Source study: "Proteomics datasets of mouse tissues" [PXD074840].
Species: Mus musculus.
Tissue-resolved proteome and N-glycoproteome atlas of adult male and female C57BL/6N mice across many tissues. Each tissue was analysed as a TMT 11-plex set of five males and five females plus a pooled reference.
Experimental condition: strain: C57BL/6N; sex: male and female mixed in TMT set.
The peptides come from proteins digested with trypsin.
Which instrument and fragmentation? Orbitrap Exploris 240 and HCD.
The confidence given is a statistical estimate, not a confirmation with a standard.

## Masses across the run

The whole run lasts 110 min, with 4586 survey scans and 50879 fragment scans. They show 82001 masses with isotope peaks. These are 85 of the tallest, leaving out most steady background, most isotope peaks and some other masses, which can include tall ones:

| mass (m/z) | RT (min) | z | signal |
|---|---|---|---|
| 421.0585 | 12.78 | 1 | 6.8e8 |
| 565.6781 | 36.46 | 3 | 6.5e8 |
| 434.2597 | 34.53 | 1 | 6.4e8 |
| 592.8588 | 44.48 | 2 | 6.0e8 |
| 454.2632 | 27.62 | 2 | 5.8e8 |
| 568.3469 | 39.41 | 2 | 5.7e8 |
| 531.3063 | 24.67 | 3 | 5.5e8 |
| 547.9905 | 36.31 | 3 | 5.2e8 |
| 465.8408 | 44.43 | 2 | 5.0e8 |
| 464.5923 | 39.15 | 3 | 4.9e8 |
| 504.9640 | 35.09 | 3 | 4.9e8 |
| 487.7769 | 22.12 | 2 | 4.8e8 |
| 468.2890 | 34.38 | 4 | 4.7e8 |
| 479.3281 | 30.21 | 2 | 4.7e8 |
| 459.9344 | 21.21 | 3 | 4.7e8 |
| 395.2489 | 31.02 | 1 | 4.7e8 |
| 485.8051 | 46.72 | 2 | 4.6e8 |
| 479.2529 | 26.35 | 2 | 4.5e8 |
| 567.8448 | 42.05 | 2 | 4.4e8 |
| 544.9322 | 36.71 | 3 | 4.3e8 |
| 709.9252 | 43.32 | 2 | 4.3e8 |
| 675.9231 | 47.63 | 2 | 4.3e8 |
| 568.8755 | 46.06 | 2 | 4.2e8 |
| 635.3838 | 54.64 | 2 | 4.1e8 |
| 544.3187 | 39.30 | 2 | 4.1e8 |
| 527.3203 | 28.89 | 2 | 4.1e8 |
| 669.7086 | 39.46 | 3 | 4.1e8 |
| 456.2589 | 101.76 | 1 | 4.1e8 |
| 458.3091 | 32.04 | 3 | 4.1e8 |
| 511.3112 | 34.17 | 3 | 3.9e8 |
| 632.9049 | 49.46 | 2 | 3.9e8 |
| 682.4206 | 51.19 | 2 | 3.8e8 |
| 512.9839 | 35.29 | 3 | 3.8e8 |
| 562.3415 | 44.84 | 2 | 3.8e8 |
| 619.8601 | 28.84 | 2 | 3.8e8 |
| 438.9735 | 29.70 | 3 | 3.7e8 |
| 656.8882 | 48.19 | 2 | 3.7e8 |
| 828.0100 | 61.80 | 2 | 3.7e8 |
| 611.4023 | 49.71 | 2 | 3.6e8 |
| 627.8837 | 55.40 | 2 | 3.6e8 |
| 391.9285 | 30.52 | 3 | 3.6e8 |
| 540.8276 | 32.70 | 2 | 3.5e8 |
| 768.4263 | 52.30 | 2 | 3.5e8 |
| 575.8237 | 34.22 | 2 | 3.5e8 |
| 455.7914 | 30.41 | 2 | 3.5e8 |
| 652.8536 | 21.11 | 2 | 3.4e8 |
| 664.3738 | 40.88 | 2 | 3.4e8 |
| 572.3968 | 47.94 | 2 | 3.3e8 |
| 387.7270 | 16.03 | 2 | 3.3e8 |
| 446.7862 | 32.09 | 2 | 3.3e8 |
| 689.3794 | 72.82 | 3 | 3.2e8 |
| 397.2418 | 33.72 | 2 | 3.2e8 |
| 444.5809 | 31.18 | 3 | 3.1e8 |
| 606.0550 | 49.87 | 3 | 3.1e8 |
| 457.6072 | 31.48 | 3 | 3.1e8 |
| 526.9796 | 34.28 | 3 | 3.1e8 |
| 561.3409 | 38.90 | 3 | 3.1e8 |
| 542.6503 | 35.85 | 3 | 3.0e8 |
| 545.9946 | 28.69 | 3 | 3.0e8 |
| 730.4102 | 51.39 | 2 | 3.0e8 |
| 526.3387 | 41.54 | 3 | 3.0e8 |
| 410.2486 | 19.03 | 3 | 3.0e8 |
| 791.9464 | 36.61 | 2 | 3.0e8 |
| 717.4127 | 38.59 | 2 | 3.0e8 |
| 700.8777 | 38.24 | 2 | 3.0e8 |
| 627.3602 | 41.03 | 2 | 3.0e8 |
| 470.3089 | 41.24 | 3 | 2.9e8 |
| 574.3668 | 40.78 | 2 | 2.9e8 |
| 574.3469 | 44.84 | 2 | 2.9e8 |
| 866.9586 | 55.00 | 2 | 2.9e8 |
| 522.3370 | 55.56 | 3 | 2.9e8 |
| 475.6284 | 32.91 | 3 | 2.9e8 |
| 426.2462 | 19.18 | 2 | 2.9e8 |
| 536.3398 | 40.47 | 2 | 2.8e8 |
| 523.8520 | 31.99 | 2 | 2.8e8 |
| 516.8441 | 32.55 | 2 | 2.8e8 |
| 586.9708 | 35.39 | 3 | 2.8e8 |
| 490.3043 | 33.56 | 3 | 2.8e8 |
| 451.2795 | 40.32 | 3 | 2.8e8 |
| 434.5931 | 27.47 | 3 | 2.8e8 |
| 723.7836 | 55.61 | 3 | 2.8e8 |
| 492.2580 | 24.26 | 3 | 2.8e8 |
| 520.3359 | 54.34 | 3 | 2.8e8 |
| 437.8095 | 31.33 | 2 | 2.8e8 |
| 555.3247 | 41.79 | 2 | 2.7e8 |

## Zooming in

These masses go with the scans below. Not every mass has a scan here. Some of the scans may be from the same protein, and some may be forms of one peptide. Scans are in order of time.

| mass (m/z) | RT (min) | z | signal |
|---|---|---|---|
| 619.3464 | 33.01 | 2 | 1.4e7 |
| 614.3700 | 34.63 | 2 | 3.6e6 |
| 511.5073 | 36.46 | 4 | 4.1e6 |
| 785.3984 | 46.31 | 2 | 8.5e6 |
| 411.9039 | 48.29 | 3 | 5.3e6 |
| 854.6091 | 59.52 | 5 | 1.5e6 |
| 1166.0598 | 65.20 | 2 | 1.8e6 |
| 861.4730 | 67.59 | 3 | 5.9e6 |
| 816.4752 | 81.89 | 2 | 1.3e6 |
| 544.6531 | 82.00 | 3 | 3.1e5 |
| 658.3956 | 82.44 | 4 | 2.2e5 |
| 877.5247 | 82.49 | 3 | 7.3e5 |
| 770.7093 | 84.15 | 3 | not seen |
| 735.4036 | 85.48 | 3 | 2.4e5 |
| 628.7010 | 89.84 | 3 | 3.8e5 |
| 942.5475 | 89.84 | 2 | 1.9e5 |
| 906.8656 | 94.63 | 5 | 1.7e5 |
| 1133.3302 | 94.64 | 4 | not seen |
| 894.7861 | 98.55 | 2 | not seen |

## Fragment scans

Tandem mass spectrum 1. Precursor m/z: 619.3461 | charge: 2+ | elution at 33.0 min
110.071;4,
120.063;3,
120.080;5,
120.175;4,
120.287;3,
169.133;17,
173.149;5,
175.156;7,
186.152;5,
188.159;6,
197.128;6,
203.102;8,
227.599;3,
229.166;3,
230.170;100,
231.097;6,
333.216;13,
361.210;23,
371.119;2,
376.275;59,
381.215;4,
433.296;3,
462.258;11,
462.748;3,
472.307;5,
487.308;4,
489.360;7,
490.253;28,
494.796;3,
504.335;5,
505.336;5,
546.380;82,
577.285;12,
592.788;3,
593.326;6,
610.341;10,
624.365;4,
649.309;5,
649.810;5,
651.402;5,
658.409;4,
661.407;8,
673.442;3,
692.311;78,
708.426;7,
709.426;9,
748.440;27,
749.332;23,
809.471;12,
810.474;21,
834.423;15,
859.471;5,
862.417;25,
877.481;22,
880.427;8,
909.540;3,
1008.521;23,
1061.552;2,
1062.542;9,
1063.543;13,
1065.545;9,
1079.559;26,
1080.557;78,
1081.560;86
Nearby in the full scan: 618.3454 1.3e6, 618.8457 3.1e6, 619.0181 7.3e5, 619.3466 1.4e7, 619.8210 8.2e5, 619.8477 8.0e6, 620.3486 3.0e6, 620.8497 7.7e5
Suggested sequence: (+229.16)-MESTSPK(+229.16) (fairly confident)
Protein: Lysine-specific demethylase 5C (Kdm5c, P41230)
Peak identities: {"whole tag": 230.170, "a1": 333.216, "b1": 361.210, "y1": 376.275, "a2": 462.258, "b2": 490.253, "b3": 577.285, "precursor-H2O++": 610.341, "y4": 661.407, "y5": 748.440, "a6": 834.423, "y6-H2O": 859.471, "b6": 862.417, "y6": 877.481}

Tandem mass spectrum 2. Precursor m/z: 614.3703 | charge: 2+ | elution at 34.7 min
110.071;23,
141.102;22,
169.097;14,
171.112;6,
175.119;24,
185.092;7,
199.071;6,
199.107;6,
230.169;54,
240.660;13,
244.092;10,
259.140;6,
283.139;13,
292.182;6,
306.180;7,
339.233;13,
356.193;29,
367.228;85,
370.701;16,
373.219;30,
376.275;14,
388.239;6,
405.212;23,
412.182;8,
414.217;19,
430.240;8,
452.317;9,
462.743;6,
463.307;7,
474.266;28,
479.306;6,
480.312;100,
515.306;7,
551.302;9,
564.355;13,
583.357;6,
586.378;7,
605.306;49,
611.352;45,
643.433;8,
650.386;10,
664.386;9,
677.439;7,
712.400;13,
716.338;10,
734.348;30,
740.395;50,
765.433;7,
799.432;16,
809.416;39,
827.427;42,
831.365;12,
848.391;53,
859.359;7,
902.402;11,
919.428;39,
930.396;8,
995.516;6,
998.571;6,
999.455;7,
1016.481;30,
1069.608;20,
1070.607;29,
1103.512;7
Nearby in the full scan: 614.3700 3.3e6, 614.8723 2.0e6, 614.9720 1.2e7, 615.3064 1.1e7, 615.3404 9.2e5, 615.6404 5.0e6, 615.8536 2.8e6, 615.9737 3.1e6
Suggested sequence: (+229.16)-GTYLTSK(+229.16) (fairly confident)
Protein: Hydroxysteroid dehydrogenase-like protein 2 (Hsdl2, Q2TPA8)
Peak identities: {"whole tag": 230.169, "y1": 376.275, "b2": 388.239, "y2": 463.307, "b3": 551.302, "y3": 564.355, "b4": 664.386, "y4": 677.439, "b5": 765.433}
Likely also present: (+229.16)-HLMESPANEMTPTR, charge 3, m/z 614.97; its peaks: y1 175.119, y3 373.219, y4 474.266, b2 480.312, y5 605.306, b3 611.352, y6 734.348, b4 740.395, b5 827.427, y7 848.391, y8 919.428, b7 995.516, y9 1016.481, y10 1103.512

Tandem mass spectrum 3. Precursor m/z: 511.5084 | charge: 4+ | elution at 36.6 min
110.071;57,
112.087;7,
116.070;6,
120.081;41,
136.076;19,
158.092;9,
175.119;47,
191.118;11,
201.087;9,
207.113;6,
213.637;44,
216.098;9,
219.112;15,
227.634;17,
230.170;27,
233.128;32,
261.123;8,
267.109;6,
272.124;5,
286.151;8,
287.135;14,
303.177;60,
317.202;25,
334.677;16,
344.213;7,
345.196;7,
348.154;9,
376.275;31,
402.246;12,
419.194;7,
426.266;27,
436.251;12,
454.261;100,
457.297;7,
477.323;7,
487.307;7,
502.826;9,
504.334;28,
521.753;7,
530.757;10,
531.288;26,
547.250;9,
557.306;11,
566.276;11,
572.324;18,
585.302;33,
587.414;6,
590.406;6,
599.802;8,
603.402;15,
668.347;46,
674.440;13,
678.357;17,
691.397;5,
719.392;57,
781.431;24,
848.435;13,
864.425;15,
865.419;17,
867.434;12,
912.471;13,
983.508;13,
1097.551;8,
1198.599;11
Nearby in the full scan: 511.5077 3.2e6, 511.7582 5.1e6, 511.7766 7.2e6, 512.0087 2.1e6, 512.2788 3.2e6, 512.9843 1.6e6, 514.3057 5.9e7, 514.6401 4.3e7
Suggested sequence: (+229.16)-SHMPYTNAMIHEVQR (confident)
Protein: Cytochrome P450 2C54 (Cyp2c54, Q6XVG2)
Peak identities: {"imm(H)": 110.071, "imm(R-NH3)": 112.087, "imm(Y)": 136.076, "y1-NH3": 158.092, "y1": 175.119, "TN internal": 216.098, "b2++": 227.634, "whole tag": 230.170, "PY-CO internal": 233.128, "PY internal": 261.123, "HE internal": 267.109, "y2-NH3": 286.151, "TNA internal": 287.135, "y2": 303.177, "b1": 317.202, "y5++": 334.677, "y3": 402.246, "a2": 426.266, "b2-H2O": 436.251, "b2": 454.261, "b7-H2O++": 521.753, "b7++": 530.757, "y4": 531.288, "PYTNA internal": 547.250, "a3": 557.306, "b8++": 566.276, "b3": 585.302, "y10++": 599.802, "y5": 668.347, "y6": 781.431, "y7": 912.471, "y8": 983.508, "y9": 1097.551, "y10": 1198.599}

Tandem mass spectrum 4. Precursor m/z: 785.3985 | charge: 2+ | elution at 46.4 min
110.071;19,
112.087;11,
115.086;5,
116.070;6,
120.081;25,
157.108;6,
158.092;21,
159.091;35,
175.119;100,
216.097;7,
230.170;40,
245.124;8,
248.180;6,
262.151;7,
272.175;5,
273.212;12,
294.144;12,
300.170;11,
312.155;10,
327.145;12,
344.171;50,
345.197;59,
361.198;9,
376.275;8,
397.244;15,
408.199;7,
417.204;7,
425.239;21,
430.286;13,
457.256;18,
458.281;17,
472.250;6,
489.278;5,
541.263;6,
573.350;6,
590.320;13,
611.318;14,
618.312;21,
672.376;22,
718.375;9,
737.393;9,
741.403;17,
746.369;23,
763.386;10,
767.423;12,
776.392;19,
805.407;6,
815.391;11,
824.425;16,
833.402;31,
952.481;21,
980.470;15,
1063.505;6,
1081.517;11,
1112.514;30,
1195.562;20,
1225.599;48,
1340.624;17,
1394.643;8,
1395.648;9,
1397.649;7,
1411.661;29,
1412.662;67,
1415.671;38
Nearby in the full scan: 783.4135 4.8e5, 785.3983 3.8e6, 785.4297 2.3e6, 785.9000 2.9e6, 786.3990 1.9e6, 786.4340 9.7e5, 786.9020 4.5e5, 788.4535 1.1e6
Suggested sequence: (+229.16)-DIC(+57.02)QSFTNLSR (confident)
Protein: Cytochrome P450 2C54 (Cyp2c54, Q6XVG2)
Peak identities: {"imm(R-NH3)": 112.087, "imm(F)": 120.081, "y1-H2O": 157.108, "y1-NH3": 158.092, "y1": 175.119, "QS internal": 216.097, "whole tag": 230.170, "y2-NH3": 245.124, "y2": 262.151, "b1": 345.197, "a2": 430.286, "b2": 458.281, "y4-NH3": 472.250, "y4": 489.278, "y5": 590.320, "b3": 618.312, "a4": 718.375, "y6": 737.393, "b4": 746.369, "precursor-H2O++": 776.392, "a5": 805.407, "b5-H2O": 815.391, "y7": 824.425, "b5": 833.402, "y8": 952.481, "b6": 980.470, "b7-H2O": 1063.505, "b7": 1081.517, "y9": 1112.514, "b8": 1195.562, "y10": 1225.599}

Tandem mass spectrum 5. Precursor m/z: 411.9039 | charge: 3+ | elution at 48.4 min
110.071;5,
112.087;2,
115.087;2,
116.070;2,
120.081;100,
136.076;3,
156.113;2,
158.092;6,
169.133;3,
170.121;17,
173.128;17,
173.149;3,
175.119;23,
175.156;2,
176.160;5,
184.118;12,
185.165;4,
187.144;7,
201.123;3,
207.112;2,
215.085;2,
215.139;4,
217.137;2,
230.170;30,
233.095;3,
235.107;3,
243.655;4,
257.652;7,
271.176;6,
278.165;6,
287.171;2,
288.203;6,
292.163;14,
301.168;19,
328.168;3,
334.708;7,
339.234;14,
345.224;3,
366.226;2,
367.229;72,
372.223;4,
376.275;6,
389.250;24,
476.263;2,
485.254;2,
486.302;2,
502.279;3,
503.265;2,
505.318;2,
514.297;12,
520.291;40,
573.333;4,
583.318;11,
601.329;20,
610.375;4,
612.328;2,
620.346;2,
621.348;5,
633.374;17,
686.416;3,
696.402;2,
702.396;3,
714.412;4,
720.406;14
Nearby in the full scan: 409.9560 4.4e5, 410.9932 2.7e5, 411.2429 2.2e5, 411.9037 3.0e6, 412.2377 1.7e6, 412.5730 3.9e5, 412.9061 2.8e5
Suggested sequence: (+229.16)-HFSLMTLR (confident)
Protein: Cytochrome P450 2C54 (Cyp2c54, Q6XVG2)
Peak identities: {"imm(H)": 110.071, "imm(R-NH3)": 112.087, "imm(F)": 120.081, "y1-NH3": 158.092, "SL-CO internal": 173.128, "y1": 175.119, "b1++": 184.118, "TL-CO internal": 187.144, "SL internal": 201.123, "FS-CO internal": 207.112, "MT-H2O internal": 215.085, "TL internal": 215.139, "whole tag": 230.170, "MT internal": 233.095, "FS internal": 235.107, "b2++": 257.652, "y2-NH3": 271.176, "y2": 288.203, "b3-H2O++": 292.163, "b3++": 301.168, "a1": 339.234, "b1": 367.229, "y3-NH3": 372.223, "y3": 389.250, "a2": 486.302, "y4-H2O": 502.279, "y4-NH3": 503.265, "b2": 514.297, "y4": 520.291, "a3": 573.333, "b3-H2O": 583.318, "b3": 601.329, "y5": 633.374, "a4": 686.416, "b4-H2O": 696.402, "y6-H2O": 702.396, "b4": 714.412, "y6": 720.406}

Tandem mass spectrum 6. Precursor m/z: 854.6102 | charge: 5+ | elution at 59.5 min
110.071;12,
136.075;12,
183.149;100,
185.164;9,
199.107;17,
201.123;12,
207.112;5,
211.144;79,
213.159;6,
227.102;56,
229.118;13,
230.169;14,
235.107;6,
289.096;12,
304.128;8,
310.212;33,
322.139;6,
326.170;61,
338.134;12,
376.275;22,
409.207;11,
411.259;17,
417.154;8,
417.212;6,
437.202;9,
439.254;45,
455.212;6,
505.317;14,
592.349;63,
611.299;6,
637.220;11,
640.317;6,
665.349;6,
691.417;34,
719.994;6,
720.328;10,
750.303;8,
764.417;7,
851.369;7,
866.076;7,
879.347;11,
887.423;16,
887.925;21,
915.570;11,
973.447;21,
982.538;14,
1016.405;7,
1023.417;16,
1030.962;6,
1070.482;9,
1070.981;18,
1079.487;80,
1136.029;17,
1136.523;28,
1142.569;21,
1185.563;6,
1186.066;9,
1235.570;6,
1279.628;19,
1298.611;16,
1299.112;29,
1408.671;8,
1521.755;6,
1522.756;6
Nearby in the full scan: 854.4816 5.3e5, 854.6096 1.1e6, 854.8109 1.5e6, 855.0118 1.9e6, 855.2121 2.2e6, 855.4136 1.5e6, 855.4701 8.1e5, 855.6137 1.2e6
Suggested sequence: unassigned

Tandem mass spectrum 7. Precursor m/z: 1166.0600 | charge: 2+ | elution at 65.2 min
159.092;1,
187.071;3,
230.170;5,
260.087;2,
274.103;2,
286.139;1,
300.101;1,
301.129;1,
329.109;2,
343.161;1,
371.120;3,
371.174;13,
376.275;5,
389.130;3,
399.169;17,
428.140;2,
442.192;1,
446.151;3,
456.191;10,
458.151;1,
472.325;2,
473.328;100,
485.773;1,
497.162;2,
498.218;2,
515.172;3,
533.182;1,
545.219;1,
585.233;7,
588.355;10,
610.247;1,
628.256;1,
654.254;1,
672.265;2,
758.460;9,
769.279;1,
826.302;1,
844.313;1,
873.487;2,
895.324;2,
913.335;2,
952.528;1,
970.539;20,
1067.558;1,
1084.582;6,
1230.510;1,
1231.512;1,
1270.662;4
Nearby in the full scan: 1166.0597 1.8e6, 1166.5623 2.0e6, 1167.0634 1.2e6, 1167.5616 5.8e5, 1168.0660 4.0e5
Suggested sequence: not identified

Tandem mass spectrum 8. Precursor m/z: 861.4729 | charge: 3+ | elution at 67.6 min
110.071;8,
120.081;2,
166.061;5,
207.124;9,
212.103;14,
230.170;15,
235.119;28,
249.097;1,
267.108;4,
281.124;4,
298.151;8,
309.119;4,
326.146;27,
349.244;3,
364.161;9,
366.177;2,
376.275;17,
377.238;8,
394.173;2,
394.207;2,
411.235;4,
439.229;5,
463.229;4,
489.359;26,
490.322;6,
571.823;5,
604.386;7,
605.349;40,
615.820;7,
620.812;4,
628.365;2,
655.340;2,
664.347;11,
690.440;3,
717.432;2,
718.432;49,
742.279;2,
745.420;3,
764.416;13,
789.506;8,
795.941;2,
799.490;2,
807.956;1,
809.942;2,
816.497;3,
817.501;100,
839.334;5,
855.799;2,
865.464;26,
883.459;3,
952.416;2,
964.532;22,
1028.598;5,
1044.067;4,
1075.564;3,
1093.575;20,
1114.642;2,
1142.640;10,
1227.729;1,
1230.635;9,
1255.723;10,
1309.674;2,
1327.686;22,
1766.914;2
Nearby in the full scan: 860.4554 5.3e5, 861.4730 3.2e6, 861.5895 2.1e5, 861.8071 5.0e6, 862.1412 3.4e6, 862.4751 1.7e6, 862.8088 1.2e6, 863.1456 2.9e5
Suggested sequence: (+229.16)-FIDLVPNNLPHEVTC(+57.02)DIK(+229.16) (confident)
Protein: Cytochrome P450 2C54 (Cyp2c54, Q6XVG2)
Peak identities: {"imm(H)": 110.071, "imm(F)": 120.081, "PH-CO internal": 207.124, "PN internal": 212.103, "whole tag": 230.170, "PH internal": 235.119, "HE-H2O internal": 249.097, "HE internal": 267.108, "PNN internal": 326.146, "a1": 349.244, "PHE internal": 364.161, "HEV internal": 366.177, "y1": 376.275, "b1": 377.238, "PNNL internal": 439.229, "PHEV internal": 463.229, "y2": 489.359, "b2": 490.322, "y3": 604.386, "b3": 605.349, "y8++": 615.820, "y9-H2O++": 655.340, "y9++": 664.347, "a4": 690.440, "b4": 718.432, "b11++": 745.420, "y4": 764.416, "a5": 789.506, "b5-H2O": 799.490, "b12++": 809.942, "b5": 817.501, "precursor-NH3+++": 855.799, "y5": 865.464, "y13++": 883.459, "y6": 964.532, "b7": 1028.598, "y7-H2O": 1075.564, "y7": 1093.575, "a8": 1114.642, "b8": 1142.640, "a9": 1227.729, "y8": 1230.635, "b9": 1255.723, "y9-H2O": 1309.674, "y9": 1327.686}

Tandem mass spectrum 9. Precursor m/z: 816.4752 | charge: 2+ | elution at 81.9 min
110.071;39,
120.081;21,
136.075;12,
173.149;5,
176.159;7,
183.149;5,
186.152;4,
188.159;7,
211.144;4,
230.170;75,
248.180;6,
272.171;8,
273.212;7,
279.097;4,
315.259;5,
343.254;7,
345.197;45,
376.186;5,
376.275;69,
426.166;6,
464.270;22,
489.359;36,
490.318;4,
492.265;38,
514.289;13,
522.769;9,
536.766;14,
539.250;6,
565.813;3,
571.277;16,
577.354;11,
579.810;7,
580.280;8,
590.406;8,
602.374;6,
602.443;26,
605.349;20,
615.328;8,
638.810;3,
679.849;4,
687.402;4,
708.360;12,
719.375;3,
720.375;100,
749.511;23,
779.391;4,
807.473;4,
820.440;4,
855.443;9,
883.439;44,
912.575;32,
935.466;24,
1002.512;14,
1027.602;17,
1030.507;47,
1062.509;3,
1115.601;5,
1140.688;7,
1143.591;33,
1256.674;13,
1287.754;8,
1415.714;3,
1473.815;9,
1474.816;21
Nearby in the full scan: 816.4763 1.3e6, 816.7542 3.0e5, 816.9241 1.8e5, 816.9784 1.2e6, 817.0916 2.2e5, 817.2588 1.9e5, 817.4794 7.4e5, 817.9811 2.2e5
Suggested sequence: (+229.16)-DFIDYFLIK(+229.16) (confident)
Protein: Cytochrome P450 2C54 (Cyp2c54, Q6XVG2) (or a close relative)
Peak identities: {"imm(F)": 120.081, "imm(Y)": 136.075, "whole tag": 230.170, "DY internal": 279.097, "b1": 345.197, "FID internal": 376.186, "y1": 376.275, "DYF internal": 426.166, "a2": 464.270, "y2": 489.359, "b2": 492.265, "FIDY internal": 539.250, "a3": 577.354, "y3": 602.443, "b3": 605.349, "b4": 720.375, "y4": 749.511, "precursor-H2O++": 807.473, "a5": 855.443, "b5": 883.439, "y5": 912.575, "a6": 1002.512, "y6": 1027.602, "b6": 1030.507, "a7": 1115.601, "y7": 1140.688, "b7": 1143.591, "b8": 1256.674, "y8": 1287.754}

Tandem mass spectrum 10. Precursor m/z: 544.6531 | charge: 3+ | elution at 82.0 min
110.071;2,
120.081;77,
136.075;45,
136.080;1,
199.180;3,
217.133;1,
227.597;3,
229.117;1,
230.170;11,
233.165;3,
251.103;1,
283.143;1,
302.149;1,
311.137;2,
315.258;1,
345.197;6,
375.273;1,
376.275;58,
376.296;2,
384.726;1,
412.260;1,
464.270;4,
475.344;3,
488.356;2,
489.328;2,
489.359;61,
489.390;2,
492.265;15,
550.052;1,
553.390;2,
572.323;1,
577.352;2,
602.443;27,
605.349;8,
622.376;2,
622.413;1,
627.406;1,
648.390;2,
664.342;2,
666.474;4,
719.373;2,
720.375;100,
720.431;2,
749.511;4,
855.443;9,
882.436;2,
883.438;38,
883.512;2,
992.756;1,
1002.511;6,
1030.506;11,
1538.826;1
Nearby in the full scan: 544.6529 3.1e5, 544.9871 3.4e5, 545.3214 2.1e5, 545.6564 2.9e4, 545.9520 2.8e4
The same neutral mass as scan 9, at another charge and at about the same time. Shared peaks include scan 9's b3, b4, b5, b6, y1, y2, y3 and y4.
Suggested sequence: (+229.16)-DFIDYFLIK(+229.16) (confident)
Protein: Cytochrome P450 2C54 (Cyp2c54, Q6XVG2) (or a close relative)
Peak identities: {"imm(F)": 120.081, "imm(Y)": 136.075, "ID internal": 229.117, "whole tag": 230.170, "YF-CO internal": 283.143, "YF internal": 311.137, "b1": 345.197, "y1": 376.275, "a2": 464.270, "y2": 489.359, "b2": 492.265, "a3": 577.352, "y3": 602.443, "b3": 605.349, "b4": 720.375, "y4": 749.511, "a5": 855.443, "b5": 883.438, "a6": 1002.511, "b6": 1030.506}

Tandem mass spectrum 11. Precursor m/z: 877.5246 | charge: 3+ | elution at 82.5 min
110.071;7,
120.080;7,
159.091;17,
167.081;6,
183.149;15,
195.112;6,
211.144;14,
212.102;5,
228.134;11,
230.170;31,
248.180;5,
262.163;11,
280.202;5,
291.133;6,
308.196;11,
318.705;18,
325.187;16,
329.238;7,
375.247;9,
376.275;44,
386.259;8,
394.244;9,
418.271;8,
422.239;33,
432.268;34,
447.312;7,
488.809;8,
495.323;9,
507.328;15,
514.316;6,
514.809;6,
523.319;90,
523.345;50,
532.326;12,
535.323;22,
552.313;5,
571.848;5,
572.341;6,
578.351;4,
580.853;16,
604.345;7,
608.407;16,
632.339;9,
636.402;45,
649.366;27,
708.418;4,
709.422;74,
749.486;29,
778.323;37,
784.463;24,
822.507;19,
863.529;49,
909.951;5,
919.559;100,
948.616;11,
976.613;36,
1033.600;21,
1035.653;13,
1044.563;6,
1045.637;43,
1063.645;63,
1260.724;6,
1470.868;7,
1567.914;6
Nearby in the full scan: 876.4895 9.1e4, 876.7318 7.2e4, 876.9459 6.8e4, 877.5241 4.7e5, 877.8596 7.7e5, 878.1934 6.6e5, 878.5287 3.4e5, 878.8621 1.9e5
Suggested sequence: (+229.16)-VGHILNLSPPLNLNPLWFK(+229.16) (confident)
Protein: Hydroxysteroid dehydrogenase-like protein 2 (Hsdl2, Q2TPA8)
Peak identities: {"imm(H)": 110.071, "imm(F)": 120.080, "imm(W)": 159.091, "PL-CO internal": 183.149, "PP internal": 195.112, "PL internal": 211.144, "NP internal": 212.102, "LN internal": 228.134, "whole tag": 230.170, "b3++": 262.163, "PPL internal": 308.196, "b4++": 318.705, "PLN internal": 325.187, "b1": 329.238, "b5++": 375.247, "y1": 376.275, "b2": 386.259, "PPLN internal": 422.239, "b6++": 432.268, "b7++": 488.809, "a3": 495.323, "b3": 523.319, "y2": 523.345, "b8++": 532.326, "PPLNL internal": 535.323, "PLNLN internal": 552.313, "b9-H2O++": 571.848, "b9-NH3++": 572.341, "b9++": 580.853, "a4": 608.407, "b4": 636.402, "PPLNLN internal": 649.366, "y3": 709.422, "b5": 749.486, "y11++": 784.463, "y4": 822.507, "b6": 863.529, "y5": 919.559, "a7": 948.616, "b7": 976.613, "y6": 1033.600, "a8": 1035.653, "b8-H2O": 1045.637, "b8": 1063.645, "y8": 1260.724, "y10": 1470.868, "y11": 1567.914}

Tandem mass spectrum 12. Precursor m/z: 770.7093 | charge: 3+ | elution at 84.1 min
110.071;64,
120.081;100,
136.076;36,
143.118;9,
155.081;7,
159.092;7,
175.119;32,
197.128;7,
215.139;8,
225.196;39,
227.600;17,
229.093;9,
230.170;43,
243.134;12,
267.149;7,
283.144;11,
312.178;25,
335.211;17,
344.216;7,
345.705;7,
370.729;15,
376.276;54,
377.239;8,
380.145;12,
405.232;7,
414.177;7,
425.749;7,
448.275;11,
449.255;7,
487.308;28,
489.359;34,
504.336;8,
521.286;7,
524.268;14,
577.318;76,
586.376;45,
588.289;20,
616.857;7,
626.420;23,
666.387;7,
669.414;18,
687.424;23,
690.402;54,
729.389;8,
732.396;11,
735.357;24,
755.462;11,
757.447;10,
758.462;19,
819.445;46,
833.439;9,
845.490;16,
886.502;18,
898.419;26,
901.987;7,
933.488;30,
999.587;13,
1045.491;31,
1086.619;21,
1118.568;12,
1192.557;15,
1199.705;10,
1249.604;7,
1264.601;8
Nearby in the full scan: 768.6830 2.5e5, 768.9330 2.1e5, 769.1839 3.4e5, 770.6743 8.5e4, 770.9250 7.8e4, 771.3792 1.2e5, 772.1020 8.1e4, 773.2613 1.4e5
Suggested sequence: (+229.16)-FAELENNAFFYFFEHR (confident)
Protein: Cholinesterase (Bche, Q03311)
Peak identities: {"imm(H)": 110.071, "imm(F)": 120.081, "imm(Y)": 136.076, "y1": 175.119, "EL-CO internal": 215.139, "NN internal": 229.093, "whole tag": 230.170, "EL internal": 243.134, "y2": 312.178, "b1": 377.239, "FEH internal": 414.177, "b2": 448.275, "b3": 577.318, "y4": 588.289, "b4": 690.402, "y5": 735.357, "b5": 819.445, "y6": 898.419, "b6": 933.488, "y7": 1045.491, "b8": 1118.568, "y8": 1192.557}

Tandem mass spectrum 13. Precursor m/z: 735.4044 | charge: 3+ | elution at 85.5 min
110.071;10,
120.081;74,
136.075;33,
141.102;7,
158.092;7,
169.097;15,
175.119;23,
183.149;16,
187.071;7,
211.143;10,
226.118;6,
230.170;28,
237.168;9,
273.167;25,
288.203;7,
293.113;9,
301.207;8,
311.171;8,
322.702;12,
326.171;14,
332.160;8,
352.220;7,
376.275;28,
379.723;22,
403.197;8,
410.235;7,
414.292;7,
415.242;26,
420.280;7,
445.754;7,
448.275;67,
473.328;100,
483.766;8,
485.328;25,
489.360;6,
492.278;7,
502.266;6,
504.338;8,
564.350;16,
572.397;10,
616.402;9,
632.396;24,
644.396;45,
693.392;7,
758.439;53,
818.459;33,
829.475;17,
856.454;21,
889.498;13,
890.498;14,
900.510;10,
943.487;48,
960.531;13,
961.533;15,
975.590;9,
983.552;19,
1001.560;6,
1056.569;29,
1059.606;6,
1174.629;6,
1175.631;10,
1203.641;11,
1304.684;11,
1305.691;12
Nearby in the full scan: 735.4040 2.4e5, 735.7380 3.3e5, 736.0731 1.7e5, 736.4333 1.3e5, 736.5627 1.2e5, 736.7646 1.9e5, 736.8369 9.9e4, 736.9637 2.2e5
Suggested sequence: (+229.16)-AFPVNAATFLSYEYLLR (confident)
Protein: Solute carrier family 25 member 45 (Slc25a45, Q8CFJ7)
Peak identities: {"imm(F)": 120.081, "imm(Y)": 136.075, "y1-NH3": 158.092, "y1": 175.119, "whole tag": 230.170, "y2": 288.203, "YE internal": 293.113, "b1": 301.207, "PVN internal": 311.171, "a2": 420.280, "b2": 448.275, "y4": 564.350, "a4": 616.402, "b4": 644.396, "y5": 693.392, "b5": 758.439, "b6": 829.475, "y6": 856.454, "b7": 900.510, "y7": 943.487, "b8-H2O": 983.552, "b8": 1001.560, "y8": 1056.569, "y9": 1203.641, "y10": 1304.684, "y10 iso1": 1305.691}

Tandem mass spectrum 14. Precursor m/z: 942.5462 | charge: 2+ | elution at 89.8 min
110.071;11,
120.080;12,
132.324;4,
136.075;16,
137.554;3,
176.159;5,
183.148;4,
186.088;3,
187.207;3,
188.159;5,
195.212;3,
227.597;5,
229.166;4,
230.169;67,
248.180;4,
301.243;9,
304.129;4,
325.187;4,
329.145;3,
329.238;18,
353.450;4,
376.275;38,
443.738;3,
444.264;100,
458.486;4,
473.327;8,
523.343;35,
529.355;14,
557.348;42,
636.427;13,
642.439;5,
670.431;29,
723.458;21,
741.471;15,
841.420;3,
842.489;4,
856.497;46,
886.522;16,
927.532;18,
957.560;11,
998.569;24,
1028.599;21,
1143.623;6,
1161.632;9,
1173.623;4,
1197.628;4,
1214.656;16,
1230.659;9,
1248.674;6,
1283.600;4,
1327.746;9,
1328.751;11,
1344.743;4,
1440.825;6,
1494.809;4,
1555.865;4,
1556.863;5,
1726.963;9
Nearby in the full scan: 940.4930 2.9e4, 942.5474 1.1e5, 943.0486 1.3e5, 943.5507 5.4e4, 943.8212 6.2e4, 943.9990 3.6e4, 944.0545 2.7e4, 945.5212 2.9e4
Suggested sequence: (+229.16)-VDIIADAAYSIFK(+229.16) (confident)
Protein: Hydroxysteroid dehydrogenase-like protein 2 (Hsdl2, Q2TPA8)
Peak identities: {"imm(F)": 120.080, "imm(Y)": 136.075, "whole tag": 230.169, "a1": 301.243, "ADAA internal": 329.145, "b1": 329.238, "y1": 376.275, "b2": 444.264, "y2": 523.343, "a3": 529.355, "b3": 557.348, "y3": 636.427, "a4": 642.439, "b4": 670.431, "y4": 723.458, "b5": 741.471, "b6": 856.497, "y5": 886.522, "b7": 927.532, "y6": 957.560, "b8": 998.569, "y7": 1028.599, "y8": 1143.623, "b9": 1161.632, "y9-NH3": 1197.628, "y9": 1214.656, "b10-H2O": 1230.659, "b10": 1248.674, "y10": 1327.746, "y10 iso1": 1328.751, "y11": 1440.825, "y12": 1555.865, "y12 iso1": 1556.863}

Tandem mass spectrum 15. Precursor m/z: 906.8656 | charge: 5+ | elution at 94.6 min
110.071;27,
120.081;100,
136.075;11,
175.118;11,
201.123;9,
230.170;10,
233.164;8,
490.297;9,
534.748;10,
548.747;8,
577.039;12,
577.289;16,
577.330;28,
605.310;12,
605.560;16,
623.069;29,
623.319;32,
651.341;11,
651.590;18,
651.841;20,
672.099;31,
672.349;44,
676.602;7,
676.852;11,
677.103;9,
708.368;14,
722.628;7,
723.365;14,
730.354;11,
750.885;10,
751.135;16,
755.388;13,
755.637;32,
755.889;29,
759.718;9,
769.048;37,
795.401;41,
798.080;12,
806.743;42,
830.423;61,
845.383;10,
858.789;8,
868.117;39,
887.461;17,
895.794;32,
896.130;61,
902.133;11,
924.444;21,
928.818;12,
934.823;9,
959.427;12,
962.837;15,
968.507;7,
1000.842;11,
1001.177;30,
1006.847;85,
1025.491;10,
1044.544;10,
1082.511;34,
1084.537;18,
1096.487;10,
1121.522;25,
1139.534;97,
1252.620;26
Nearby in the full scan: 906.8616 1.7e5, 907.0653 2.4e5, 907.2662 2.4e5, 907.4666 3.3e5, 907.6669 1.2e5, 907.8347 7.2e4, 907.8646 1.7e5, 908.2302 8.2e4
Suggested sequence: (+229.16)-GAQEDDNHPLK(+229.16)NNFEHLAITVTDLFIGGTESMSTTLR (confident)
Protein: Cytochrome P450 2C54 (Cyp2c54, Q6XVG2)
Peak identities: {"imm(H)": 110.071, "imm(F)": 120.081, "y1": 175.118, "TV internal": 201.123, "whole tag": 230.170, "y4": 490.297, "b8++": 548.747, "y5": 577.330, "y6": 708.368, "b15+++": 723.365, "b5": 730.354, "b16+++": 769.048, "y7": 795.401, "b17+++": 806.743, "b18+++": 830.423, "b6": 845.383, "b19+++": 868.117, "y8": 924.444, "b21+++": 934.823, "b7": 959.427, "b22+++": 968.507, "b23+++": 1006.847, "y9": 1025.491, "b24+++": 1044.544, "y10": 1082.511, "b15++": 1084.537, "b8": 1096.487, "y11-H2O": 1121.522, "y11": 1139.534, "y12": 1252.620}

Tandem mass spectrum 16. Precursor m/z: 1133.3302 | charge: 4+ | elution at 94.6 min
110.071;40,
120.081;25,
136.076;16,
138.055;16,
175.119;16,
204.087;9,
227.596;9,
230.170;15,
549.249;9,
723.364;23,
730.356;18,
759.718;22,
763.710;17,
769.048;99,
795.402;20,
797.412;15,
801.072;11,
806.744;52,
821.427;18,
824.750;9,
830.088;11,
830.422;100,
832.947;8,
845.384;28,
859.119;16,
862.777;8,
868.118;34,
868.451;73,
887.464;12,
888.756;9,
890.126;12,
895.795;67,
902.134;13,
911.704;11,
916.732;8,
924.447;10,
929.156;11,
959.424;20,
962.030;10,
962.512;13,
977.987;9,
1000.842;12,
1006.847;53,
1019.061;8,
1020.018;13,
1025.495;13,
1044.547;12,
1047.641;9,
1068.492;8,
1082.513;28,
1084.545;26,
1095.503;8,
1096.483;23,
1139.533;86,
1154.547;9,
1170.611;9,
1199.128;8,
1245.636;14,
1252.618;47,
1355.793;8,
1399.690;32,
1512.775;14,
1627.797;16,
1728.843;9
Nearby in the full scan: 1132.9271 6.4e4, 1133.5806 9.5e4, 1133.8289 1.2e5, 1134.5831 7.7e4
The same neutral mass as scan 15, at another charge and at about the same time. The peaks in common include that scan's b24+++, y1, y7, y8, y9, y10, y11 and y12.
Suggested sequence: (+229.16)-GAQEDDNHPLK(+229.16)NNFEHLAITVTDLFIGGTESMSTTLR (confident)
Protein: Cytochrome P450 2C54 (Cyp2c54, Q6XVG2)
Peak identities: {"imm(H)": 110.071, "imm(F)": 120.081, "y1": 175.119, "whole tag": 230.170, "b15+++": 723.364, "b5": 730.356, "b16+++": 769.048, "y7": 795.402, "b17+++": 806.744, "b18+++": 830.422, "b6": 845.384, "b19+++": 868.118, "b19+++ iso1": 868.451, "y8": 924.447, "b7": 959.424, "b23+++": 1006.847, "b14++": 1020.018, "y9": 1025.495, "b24+++": 1044.547, "a8": 1068.492, "y10": 1082.513, "b15++": 1084.545, "b8": 1096.483, "y11": 1139.533, "y12": 1252.618, "y13": 1399.690, "y14": 1512.775, "y15": 1627.797, "y16": 1728.843}

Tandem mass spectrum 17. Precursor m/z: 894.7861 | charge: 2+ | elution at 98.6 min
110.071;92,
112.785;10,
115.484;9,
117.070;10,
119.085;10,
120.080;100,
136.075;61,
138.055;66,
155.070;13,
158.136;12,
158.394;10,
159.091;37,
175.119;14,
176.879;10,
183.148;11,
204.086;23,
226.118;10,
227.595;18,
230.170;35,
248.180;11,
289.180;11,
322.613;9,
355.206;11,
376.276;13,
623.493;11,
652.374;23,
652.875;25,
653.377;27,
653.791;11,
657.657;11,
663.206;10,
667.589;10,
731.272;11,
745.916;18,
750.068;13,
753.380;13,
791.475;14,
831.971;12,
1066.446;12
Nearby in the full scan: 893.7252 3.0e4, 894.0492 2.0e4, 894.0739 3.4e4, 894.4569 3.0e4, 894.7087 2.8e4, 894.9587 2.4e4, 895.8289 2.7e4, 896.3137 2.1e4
Suggested sequence: no peptide assigned

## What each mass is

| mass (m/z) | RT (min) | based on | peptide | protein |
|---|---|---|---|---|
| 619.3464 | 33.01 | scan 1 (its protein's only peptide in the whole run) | (+229.16)-MESTSPK(+229.16) | Kdm5c (rests on one peptide) |
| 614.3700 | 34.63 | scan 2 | (+229.16)-GTYLTSK(+229.16) | Hsdl2 |
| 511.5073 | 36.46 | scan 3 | (+229.16)-SHMPYTNAMIHEVQR | Cyp2c54 |
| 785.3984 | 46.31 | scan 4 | (+229.16)-DIC(+57.02)QSFTNLSR | Cyp2c54 |
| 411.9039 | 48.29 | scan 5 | (+229.16)-HFSLMTLR | Cyp2c54 |
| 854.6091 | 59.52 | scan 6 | unknown | - |
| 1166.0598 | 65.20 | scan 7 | unknown | - |
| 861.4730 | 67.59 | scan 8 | (+229.16)-FIDLVPNNLPHEVTC(+57.02)DIK(+229.16) | Cyp2c54 |
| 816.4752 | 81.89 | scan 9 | (+229.16)-DFIDYFLIK(+229.16) | Cyp2c54 (or a close relative) |
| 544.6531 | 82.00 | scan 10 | (+229.16)-DFIDYFLIK(+229.16) | Cyp2c54 (or a close relative) |
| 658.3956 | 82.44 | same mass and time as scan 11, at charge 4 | (+229.16)-VGHILNLSPPLNLNPLWFK(+229.16) | Hsdl2 |
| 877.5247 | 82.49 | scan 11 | (+229.16)-VGHILNLSPPLNLNPLWFK(+229.16) | Hsdl2 |
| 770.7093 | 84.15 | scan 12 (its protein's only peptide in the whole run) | (+229.16)-FAELENNAFFYFFEHR | Bche (rests on one peptide) |
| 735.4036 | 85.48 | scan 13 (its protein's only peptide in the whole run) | (+229.16)-AFPVNAATFLSYEYLLR | Slc25a45 (rests on one peptide) |
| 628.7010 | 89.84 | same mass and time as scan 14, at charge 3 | (+229.16)-VDIIADAAYSIFK(+229.16) | Hsdl2 |
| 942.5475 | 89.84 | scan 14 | (+229.16)-VDIIADAAYSIFK(+229.16) | Hsdl2 |
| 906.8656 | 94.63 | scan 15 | (+229.16)-GAQEDDNHPLK(+229.16)NNFEHLAITVTDLFIGGTESMSTTLR | Cyp2c54 |
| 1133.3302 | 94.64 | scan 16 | (+229.16)-GAQEDDNHPLK(+229.16)NNFEHLAITVTDLFIGGTESMSTTLR | Cyp2c54 |
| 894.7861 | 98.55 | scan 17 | unknown | - |

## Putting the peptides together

- Scans 2, 11 and 14: 3 peptides of Hydroxysteroid dehydrogenase-like protein 2 (Hsdl2, Q2TPA8). These scans cover residues 128-134, 145-163 and 221-233 of its 490 residues.
- Scans 3, 4, 5, 8, 9, 10, 15 and 16: 6 peptides of Cytochrome P450 2C54 (Cyp2c54, Q6XVG2). These scans cover residues 49-59, 125-132, 262-307 and 343-375 of its 490 residues. 1 of the peptides could also come from a close relative.